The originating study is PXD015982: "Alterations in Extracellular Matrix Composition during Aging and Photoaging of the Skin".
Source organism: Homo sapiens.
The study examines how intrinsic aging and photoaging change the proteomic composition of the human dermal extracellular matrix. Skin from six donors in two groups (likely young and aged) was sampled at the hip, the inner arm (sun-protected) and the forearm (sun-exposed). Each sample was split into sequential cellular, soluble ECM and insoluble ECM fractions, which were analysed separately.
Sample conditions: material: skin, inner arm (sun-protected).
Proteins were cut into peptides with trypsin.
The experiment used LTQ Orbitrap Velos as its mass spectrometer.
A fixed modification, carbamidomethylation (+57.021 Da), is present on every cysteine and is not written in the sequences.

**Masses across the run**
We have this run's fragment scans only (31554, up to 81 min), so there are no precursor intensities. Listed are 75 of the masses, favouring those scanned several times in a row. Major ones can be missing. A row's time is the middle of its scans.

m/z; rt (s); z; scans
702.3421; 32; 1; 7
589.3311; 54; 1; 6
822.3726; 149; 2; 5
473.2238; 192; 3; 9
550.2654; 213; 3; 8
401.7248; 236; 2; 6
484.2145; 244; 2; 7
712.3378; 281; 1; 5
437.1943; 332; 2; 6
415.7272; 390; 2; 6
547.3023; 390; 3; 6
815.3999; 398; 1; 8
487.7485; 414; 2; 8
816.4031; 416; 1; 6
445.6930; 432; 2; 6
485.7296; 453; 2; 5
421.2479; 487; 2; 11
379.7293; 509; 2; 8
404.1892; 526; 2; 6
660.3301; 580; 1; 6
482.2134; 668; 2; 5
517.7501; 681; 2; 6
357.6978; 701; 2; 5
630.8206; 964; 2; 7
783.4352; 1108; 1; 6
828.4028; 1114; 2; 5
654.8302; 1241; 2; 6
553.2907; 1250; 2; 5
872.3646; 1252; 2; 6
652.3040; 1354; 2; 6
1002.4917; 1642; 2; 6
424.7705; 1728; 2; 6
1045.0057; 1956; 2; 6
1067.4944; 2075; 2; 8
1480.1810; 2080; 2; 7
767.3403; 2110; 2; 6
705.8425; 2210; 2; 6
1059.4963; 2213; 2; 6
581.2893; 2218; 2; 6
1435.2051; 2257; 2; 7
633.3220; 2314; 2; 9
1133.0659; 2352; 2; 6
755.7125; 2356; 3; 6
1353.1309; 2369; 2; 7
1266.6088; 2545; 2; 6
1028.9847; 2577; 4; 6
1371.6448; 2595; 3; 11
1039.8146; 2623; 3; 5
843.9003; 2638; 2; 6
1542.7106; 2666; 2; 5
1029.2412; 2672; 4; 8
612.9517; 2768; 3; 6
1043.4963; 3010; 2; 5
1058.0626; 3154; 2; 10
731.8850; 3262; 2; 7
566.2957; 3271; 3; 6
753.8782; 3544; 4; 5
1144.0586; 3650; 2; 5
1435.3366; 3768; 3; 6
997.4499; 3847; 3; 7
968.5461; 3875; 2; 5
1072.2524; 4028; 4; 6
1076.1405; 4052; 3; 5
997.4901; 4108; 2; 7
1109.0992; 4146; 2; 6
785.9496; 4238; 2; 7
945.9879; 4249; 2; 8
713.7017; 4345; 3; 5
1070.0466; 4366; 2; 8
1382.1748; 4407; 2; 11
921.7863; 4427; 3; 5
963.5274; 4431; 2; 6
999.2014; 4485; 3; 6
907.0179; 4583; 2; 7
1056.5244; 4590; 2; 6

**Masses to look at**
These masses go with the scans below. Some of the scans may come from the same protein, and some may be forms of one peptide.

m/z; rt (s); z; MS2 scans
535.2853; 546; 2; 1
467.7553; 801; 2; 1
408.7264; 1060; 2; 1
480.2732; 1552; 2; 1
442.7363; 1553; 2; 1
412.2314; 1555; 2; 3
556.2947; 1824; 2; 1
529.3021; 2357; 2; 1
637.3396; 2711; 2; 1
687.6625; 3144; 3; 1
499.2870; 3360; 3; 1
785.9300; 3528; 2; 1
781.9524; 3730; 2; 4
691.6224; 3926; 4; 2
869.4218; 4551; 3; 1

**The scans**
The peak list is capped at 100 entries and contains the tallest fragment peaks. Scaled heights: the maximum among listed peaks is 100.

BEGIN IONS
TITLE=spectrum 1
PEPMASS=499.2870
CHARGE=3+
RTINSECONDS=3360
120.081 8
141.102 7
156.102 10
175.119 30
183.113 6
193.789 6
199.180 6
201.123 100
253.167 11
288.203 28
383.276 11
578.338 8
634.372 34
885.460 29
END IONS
Peak identities:
175.119: y(1)+
288.203: y(2)+
885.460: y(7)+
634.372: y(10)++
201.123: a(2)+
383.276: int. LLR
Match: DILLRPELEELR, high
Protein: NADH-cytochrome b5 reductase 3 (CYB5R3, P00387)

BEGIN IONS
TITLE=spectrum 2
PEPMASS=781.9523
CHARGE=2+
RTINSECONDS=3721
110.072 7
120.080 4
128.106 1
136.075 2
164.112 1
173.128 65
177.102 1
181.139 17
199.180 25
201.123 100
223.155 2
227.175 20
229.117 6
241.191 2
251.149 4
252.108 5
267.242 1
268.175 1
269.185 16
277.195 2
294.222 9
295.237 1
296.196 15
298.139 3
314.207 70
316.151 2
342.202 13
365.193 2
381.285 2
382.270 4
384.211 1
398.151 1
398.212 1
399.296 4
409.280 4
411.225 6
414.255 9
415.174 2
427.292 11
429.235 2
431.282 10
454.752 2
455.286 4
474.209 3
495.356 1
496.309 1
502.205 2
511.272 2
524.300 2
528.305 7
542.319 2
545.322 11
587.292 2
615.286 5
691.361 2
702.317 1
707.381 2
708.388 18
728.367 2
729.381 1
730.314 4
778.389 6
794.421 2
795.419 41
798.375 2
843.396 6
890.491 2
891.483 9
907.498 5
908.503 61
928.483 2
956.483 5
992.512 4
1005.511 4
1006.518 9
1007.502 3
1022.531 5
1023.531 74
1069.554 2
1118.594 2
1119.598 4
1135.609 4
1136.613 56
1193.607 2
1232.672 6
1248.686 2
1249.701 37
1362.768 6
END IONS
Peak identities:
181.139: y(1)+
294.222: y(2)+
431.282: y(3)+
545.322: y(4)+
708.388: y(5)+
795.419: y(6)+
398.212: y(6)++
908.503: y(7)+
454.752: y(7)++
1023.531: y(8)+
1136.613: y(9)+
1249.701: y(10)+
201.123: b(2)+
314.207: b(3)+
427.292: b(4)+
164.112: y(1)-NH3+
277.195: y(2)-NH3+
414.255: y(3)-NH3+
691.361: y(5)-NH3+
778.389: y(6)-NH3+
890.491: y(7)-H2O+
891.483: y(7)-NH3+
1005.511: y(8)-H2O+
1118.594: y(9)-H2O+
1232.672: y(10)-NH3+
296.196: b(3)-H2O+
409.280: b(4)-H2O+
173.128: a(2)+
399.296: a(4)+
199.180: int. LI-CO
223.155: int. HL-CO
227.175: int. LI
229.117: int. LD
251.149: int. HL
252.108: int. NH
298.139: int. DLS-H2O
316.151: int. DLS
342.202: int. LLD
365.193: int. NHL
415.174: int. YNH
429.235: int. LDLS
455.286: int. ILLD
502.205: int. SYNH
110.072: imm H
136.075: imm Y
Match: SLILLDLSYNHLR[Label:13C(6)], very high
Protein: Fibromodulin (FMOD, Q06828)

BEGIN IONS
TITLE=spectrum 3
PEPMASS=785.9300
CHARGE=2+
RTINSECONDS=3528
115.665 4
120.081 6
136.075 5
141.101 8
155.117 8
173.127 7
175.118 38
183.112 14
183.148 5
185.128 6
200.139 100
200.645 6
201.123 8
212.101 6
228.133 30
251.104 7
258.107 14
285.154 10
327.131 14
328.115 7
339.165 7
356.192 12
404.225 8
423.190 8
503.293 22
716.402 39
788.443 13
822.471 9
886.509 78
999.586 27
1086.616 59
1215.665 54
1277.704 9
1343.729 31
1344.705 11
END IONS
Peak identities:
175.118: y(1)+
404.225: y(4)+
503.293: y(5)+
716.402: y(7)+
886.509: y(9)+
999.586: y(10)+
1086.616: y(11)+
1215.665: y(12)+
1343.729: y(13)+
228.133: b(2)+
356.192: b(3)+
339.165: b(3)-NH3+
200.139: a(2)+
173.127: int. SI-CO
183.112: int. SI-H2O
201.123: int. SI
258.107: int. QE
285.154: int. VAN
Match: NIQESIVANVVSAAR, very high
Protein: Isoform 2 of Synaptopodin-2 (SYNPO2, Q9UMS6-2)

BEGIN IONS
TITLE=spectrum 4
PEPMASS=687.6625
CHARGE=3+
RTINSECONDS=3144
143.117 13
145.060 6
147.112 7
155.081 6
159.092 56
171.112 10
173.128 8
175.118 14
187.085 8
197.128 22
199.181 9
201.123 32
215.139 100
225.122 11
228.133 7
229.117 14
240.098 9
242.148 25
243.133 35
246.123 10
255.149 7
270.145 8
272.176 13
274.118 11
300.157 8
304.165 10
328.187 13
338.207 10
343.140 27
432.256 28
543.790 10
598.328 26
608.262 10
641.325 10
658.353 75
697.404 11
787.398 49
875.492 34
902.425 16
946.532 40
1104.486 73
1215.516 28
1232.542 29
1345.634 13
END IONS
Peak identities:
175.118: y(1)+
304.165: y(2)+
432.256: y(3)+
658.353: y(5)+
787.398: y(6)+
902.425: y(7)+
1104.486: y(9)+
1232.542: y(10)+
1345.634: y(11)+
243.133: b(2)+
641.325: y(5)-NH3+
1215.516: y(10)-NH3+
608.262: y(10)-NH3++
225.122: b(2)-H2O+
338.207: b(3)-H2O+
215.139: a(2)+
173.128: int. LS-CO
201.123: int. LS
246.123: int. SW-CO
274.118: int. SW
159.092: imm W
Match: ELLSSWLQSDDEPEKER, very high
Protein: Inter-alpha-trypsin inhibitor heavy chain H5 (ITIH5, Q86UX2)

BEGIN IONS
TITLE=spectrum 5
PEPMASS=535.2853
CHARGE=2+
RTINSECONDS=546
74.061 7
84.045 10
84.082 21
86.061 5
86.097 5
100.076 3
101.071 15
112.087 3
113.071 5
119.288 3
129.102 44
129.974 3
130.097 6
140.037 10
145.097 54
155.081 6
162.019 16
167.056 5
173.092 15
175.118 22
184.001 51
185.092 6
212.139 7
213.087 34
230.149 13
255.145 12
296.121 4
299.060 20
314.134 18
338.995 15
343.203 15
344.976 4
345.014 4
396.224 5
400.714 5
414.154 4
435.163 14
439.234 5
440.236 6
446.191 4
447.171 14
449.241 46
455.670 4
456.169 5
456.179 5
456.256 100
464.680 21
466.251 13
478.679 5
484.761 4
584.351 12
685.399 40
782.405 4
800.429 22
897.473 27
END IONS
Peak identities:
175.118: y(1)+
456.256: y(4)+
584.351: y(5)+
685.399: y(6)+
343.203: y(6)++
800.429: y(7)+
400.714: y(7)++
897.473: y(8)+
449.241: y(8)++
484.761: y(9)++
173.092: b(2)+
255.145: y(2)-NH3+
439.234: y(4)-NH3+
440.236: y(8)-H2O++
155.081: b(2)-H2O+
74.061: a(1)+
145.097: a(2)+
185.092: int. PS
212.139: int. TK-H2O
213.087: int. PD
230.149: int. TK
296.121: int. PDT-H2O
314.134: int. PDT
84.082: imm K-NH3
112.087: imm R-NH3
Match: TAPDTKPSPR, very high
Protein: Tenascin-X (TNXB, P22105)

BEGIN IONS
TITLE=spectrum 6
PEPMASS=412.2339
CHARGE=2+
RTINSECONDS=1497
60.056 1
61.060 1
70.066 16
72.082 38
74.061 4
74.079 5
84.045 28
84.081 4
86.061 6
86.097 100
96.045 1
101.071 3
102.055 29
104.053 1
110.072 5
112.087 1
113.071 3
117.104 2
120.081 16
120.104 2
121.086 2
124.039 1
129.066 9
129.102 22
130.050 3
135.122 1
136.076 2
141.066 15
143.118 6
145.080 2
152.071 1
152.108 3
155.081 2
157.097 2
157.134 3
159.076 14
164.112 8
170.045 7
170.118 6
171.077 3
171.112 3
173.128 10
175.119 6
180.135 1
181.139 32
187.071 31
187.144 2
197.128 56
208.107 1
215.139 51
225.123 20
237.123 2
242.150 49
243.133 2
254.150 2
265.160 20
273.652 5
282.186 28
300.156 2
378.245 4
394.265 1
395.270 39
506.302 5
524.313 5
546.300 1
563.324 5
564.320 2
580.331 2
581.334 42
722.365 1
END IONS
Peak identities:
181.139: y(1)+
282.186: y(2)+
395.270: y(3)+
524.313: y(4)+
300.156: b(3)+
164.112: y(1)-NH3+
265.160: y(2)-NH3+
378.245: y(3)-NH3+
506.302: y(4)-H2O+
254.150: y(4)-NH3++
102.055: a(1)+
72.082: imm V
74.061: imm T
84.045: imm E-H2O
86.097: imm L/I
Match: EVAELTR[Label:13C(6)], high
Protein: Spectrin beta chain, non-erythrocytic 1 (SPTBN1, Q01082)

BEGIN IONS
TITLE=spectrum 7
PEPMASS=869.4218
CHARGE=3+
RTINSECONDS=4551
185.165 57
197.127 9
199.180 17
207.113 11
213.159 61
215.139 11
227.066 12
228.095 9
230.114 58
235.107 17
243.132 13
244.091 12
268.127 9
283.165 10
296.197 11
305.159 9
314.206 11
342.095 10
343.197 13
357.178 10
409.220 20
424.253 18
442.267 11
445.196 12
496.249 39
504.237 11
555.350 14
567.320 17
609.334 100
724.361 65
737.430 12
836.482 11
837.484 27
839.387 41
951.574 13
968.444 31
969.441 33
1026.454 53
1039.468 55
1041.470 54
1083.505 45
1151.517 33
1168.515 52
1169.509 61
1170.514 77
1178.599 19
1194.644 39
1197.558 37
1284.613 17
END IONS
Peak identities:
409.220: y(3)+
496.249: y(4)+
609.334: y(5)+
724.361: y(6)+
839.387: y(7)+
1039.468: y(9)+
1168.515: y(10)+
1026.454: y(18)++
1197.558: y(21)++
213.159: b(2)+
314.206: b(3)+
442.267: b(4)+
555.350: b(5)+
1178.599: b(11)+
305.159: y(2)-NH3+
296.197: b(3)-H2O+
424.253: b(4)-H2O+
185.165: a(2)+
197.127: int. LT-H2O
207.113: int. SF-CO
215.139: int. LT
230.114: int. TQ
235.107: int. SF
243.132: int. IE
343.197: int. LTQ
1169.509: y(10)+ 13C
1170.514: y(10)+ 13C2
Match: VLTQIGTSIQDFIEAEDDLSSFR plus a sodium ion in place of a proton (+21.982 Da), site not determined, high
Protein: Periostin (POSTN, Q15063)

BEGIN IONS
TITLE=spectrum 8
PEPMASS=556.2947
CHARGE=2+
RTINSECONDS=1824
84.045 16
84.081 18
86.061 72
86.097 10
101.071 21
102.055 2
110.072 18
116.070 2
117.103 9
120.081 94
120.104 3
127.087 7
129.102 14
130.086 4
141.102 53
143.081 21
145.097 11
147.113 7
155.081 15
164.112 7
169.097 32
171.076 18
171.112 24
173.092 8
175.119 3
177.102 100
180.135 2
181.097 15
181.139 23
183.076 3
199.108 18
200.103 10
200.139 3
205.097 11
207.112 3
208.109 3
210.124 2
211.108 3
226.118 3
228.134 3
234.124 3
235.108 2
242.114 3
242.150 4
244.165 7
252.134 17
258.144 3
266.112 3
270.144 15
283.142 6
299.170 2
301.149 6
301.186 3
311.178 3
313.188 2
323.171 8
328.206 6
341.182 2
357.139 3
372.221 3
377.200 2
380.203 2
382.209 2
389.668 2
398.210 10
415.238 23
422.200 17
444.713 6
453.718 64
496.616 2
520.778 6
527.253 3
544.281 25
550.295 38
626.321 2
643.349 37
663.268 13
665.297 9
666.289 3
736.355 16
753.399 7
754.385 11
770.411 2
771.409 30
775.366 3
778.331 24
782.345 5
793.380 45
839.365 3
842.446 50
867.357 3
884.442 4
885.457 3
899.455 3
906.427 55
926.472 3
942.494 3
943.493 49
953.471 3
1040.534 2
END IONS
Peak identities:
181.139: y(1)+
328.206: y(2)+
415.238: y(3)+
544.281: y(4)+
643.349: y(5)+
771.409: y(6)+
842.446: y(7)+
943.493: y(8)+
520.778: y(9)++
169.097: b(2)+
270.144: b(3)+
341.182: b(4)+
164.112: y(1)-NH3+
311.178: y(2)-NH3+
398.210: y(3)-NH3+
527.253: y(4)-NH3+
626.321: y(5)-NH3+
753.399: y(6)-H2O+
754.385: y(6)-NH3+
377.200: y(6)-H2O++
926.472: y(8)-NH3+
252.134: b(3)-H2O+
323.171: b(4)-H2O+
550.295: b(6)-H2O+
141.102: a(2)+
242.150: a(3)+
313.188: a(4)+
145.097: int. TA-CO
155.081: int. TA-H2O
171.112: int. PT-CO
173.092: int. TA
181.097: int. PT-H2O
199.108: int. PT
200.103: int. AQ
200.139: int. QV-CO
207.112: int. SF-CO
228.134: int. QV
235.108: int. SF
299.170: int. AQV
301.149: int. TAQ
84.045: imm E-H2O
101.071: imm Q
102.055: imm E
120.081: imm F
Match: APTAQVESFR[Label:13C(6)], very high
Protein: Tenascin (TNC, P24821)

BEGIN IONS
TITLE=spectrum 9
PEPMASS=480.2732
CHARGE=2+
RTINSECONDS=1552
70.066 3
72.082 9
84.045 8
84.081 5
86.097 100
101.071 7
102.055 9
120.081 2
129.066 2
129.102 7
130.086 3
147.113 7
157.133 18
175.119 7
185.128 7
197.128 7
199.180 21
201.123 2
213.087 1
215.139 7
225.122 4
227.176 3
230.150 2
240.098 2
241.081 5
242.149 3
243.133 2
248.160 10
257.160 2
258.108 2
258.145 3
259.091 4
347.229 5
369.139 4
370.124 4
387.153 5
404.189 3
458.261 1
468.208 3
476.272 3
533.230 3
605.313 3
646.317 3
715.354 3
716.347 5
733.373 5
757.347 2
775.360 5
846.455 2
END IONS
Peak identities:
147.113: y(1)+
248.160: y(2)+
347.229: y(3)+
476.272: y(4)+
605.313: y(5)+
733.373: y(6)+
846.455: y(7)+
227.176: b(2)+
129.102: y(1)-H2O+
130.086: y(1)-NH3+
230.150: y(2)-H2O+
458.261: y(4)-H2O+
715.354: y(6)-H2O+
716.347: y(6)-NH3+
199.180: a(2)+
201.123: int. VT
240.098: int. QE-H2O
241.081: int. EE-H2O
242.149: int. LQ
258.108: int. QE
259.091: int. EE
369.139: int. QEE-H2O
387.153: int. QEE
72.082: imm V
84.045: imm E-H2O
84.081: imm K-NH3
86.097: imm L/I
101.071: imm Q
102.055: imm E
Match: LLQEEVTK, very high
Protein: Periostin (POSTN, Q15063)

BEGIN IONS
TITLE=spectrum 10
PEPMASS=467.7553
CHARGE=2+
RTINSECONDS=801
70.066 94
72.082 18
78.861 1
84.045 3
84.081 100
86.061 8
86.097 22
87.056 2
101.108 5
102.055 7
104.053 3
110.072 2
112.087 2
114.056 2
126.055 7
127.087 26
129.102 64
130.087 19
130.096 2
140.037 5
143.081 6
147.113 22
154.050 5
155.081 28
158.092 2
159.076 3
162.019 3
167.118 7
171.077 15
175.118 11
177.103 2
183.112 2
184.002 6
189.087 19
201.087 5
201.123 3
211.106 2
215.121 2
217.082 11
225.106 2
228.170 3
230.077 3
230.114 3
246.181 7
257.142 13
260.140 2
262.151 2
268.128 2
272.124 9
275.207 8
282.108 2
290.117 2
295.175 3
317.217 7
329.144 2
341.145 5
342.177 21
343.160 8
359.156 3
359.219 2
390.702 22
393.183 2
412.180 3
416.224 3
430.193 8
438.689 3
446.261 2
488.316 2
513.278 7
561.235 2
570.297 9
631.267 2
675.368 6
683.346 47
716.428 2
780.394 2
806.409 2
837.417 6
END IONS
Peak identities:
147.113: y(1)+
246.181: y(2)+
317.217: y(3)+
446.261: y(4)+
675.368: y(7)+
806.409: y(8)+
260.140: b(2)+
129.102: y(1)-H2O+
130.087: y(1)-NH3+
228.170: y(2)-H2O+
215.121: y(4)-NH3++
101.108: a(1)+
72.082: imm V
84.045: imm E-H2O
84.081: imm K-NH3
102.055: imm E
104.053: imm M
Match: KMSAAEAVK, high
Protein: Desmoplakin (DSP, P15924)

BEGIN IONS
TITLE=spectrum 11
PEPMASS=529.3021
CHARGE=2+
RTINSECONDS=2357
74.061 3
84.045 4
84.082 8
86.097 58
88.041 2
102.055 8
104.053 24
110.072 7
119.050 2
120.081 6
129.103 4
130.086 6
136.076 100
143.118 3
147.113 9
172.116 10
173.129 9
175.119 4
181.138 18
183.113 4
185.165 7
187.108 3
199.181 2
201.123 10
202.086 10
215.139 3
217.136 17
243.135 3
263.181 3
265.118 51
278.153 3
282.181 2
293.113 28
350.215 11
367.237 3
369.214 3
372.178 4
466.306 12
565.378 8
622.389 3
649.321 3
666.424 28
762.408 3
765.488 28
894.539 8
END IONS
Peak identities:
181.138: y(1)+
367.237: y(3)+
466.306: y(4)+
565.378: y(5)+
666.424: y(6)+
765.488: y(7)+
894.539: y(8)+
293.113: b(2)+
263.181: y(2)-NH3+
350.215: y(3)-NH3+
265.118: a(2)+
173.129: int. VT-CO
183.113: int. VT-H2O
187.108: int. VS
201.123: int. VT
74.061: imm T
84.045: imm E-H2O
102.055: imm E
136.076: imm Y
Match: YEVTVVSVR[Label:13C(6)], very high
Protein: Tenascin-X (TNXB, P22105)

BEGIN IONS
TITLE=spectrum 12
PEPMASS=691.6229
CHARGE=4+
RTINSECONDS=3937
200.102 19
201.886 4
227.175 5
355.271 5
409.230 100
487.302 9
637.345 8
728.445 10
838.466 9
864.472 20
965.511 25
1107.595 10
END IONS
Peak identities:
409.230: y(3)+
637.345: y(5)+
864.472: y(8)+
965.511: y(9)+
1107.595: y(11)+
355.271: b(3)+
838.466: b(8)-H2O+
200.102: int. AQ
227.175: int. LI
Match: KLISPESTVM[Oxidation]LLEAQAATGGIIDPHR, low
Protein: Desmoplakin (DSP, P15924), if the peptide is right

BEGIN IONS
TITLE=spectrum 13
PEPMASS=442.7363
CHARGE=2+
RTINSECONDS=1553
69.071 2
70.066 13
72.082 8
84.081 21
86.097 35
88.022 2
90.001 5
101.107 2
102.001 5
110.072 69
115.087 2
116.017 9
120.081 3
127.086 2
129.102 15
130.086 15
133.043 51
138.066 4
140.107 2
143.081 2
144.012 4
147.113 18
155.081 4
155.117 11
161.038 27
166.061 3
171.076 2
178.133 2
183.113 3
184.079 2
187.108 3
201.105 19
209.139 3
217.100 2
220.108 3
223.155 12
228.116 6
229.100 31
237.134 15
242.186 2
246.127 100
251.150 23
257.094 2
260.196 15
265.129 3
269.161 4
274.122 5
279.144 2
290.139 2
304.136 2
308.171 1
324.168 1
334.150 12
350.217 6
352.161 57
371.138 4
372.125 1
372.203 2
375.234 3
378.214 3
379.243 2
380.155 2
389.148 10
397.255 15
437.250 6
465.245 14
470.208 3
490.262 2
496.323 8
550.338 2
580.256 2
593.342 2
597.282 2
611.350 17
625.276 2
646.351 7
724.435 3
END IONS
Peak identities:
147.113: y(1)+
260.196: y(2)+
397.255: y(3)+
496.323: y(4)+
611.350: y(5)+
724.435: y(6)+
274.122: b(2)+
389.148: b(3)+
625.276: b(5)+
129.102: y(1)-H2O+
130.086: y(1)-NH3+
242.186: y(2)-H2O+
379.243: y(3)-H2O+
593.342: y(5)-H2O+
371.138: b(3)-H2O+
470.208: b(4)-H2O+
304.136: b(5)-H2O++
133.043: a(1)+
246.127: a(2)+
597.282: a(5)+
209.139: int. VH-CO
223.155: int. HL-CO
237.134: int. VH
251.150: int. HL
350.217: int. VHL
352.161: int. DVH
465.245: int. IDVH
72.082: imm V
84.081: imm K-NH3
86.097: imm L/I
101.107: imm K
110.072: imm H
Match: CIDVHLK, very high
Protein: Desmoplakin (DSP, P15924)

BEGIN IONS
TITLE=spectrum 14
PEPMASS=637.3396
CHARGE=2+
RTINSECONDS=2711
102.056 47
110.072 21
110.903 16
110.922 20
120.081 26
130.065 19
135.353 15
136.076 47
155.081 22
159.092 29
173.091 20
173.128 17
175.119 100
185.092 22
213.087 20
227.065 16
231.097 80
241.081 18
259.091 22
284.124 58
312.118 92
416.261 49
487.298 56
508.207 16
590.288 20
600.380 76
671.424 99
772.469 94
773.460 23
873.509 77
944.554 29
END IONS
Peak identities:
175.119: y(1)+
416.261: y(4)+
487.298: y(5)+
600.380: y(6)+
671.424: y(7)+
772.469: y(8)+
873.509: y(9)+
944.554: y(10)+
259.091: b(2)+
241.081: b(2)-H2O+
312.118: b(3)-H2O+
102.056: a(1)+
231.097: a(2)+
155.081: int. AT-H2O
173.091: int. AT
Match: EEAATTALAGLAR, very high
Protein: Multimerin-2 (MMRN2, Q9H8L6)

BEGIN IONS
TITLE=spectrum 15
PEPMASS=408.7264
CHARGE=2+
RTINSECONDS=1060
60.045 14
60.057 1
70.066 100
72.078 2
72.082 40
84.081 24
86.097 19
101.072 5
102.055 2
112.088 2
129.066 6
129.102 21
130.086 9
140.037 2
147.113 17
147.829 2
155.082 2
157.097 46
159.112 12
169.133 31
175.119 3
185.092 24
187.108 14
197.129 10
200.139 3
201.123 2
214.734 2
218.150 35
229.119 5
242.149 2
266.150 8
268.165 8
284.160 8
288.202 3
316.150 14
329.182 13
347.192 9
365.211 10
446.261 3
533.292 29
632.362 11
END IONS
Peak identities:
147.113: y(1)+
218.150: y(2)+
347.192: y(3)+
446.261: y(4)+
533.292: y(5)+
632.362: y(6)+
365.211: y(7)++
185.092: b(2)+
284.160: b(3)+
129.102: y(1)-H2O+
130.086: y(1)-NH3+
200.139: y(2)-H2O+
201.123: y(2)-NH3+
329.182: y(3)-H2O+
266.150: b(3)-H2O+
60.045: a(1)+
157.097: a(2)+
159.112: int. VS-CO
169.133: int. PV-CO
187.108: int. VS
197.129: int. PV
229.119: int. VE
316.150: int. SVE
70.066: imm P
72.082: imm V
84.081: imm K-NH3
102.055: imm E
Match: SPVSVEAK, very high
Protein: Tenascin-X (TNXB, P22105)

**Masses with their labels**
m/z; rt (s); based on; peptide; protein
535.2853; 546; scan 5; TAPDTKPSPR; TNXB
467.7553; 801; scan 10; KMSAAEAVK; DSP
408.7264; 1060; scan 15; SPVSVEAK; TNXB
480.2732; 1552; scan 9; LLQEEVTK; POSTN
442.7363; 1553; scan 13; CIDVHLK; DSP
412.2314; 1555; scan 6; EVAELTR[Label:13C(6)]; SPTBN1
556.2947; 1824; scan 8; APTAQVESFR[Label:13C(6)]; TNC
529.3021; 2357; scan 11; YEVTVVSVR[Label:13C(6)]; TNXB
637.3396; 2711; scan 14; EEAATTALAGLAR; MMRN2
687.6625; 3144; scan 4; ELLSSWLQSDDEPEKER; ITIH5
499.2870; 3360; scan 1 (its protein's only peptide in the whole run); DILLRPELEELR; CYB5R3 (rests on one peptide)
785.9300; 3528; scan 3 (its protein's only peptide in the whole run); NIQESIVANVVSAAR; SYNPO2 (rests on one peptide)
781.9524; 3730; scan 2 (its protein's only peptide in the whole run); SLILLDLSYNHLR[Label:13C(6)]; FMOD (rests on one peptide)
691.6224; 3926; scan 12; KLISPESTVM[Oxidation]LLEAQAATGGIIDPHR (uncertain); DSP, if the peptide is right
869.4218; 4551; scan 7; VLTQIGTSIQDFIEAEDDLSSFR with a sodium ion in place of a proton (+21.982 Da); the site is not settled; POSTN

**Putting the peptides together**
- Scans 5, 11 and 15: 3 peptides of Tenascin-X (TNXB, P22105). These scans cover residues 1655-1662, 3348-3357 and 3821-3829 of its 4244 residues.
- Scans 7 and 9: 2 peptides of Periostin (POSTN, Q15063). These scans cover residues 229-251 and 779-786 of its 836 residues.
- Scans 10 and 13: 2 peptides of Desmoplakin (DSP, P15924). These scans cover residues 367-373 and 2706-2714 of its 2871 residues. Scan 12 may belong here too.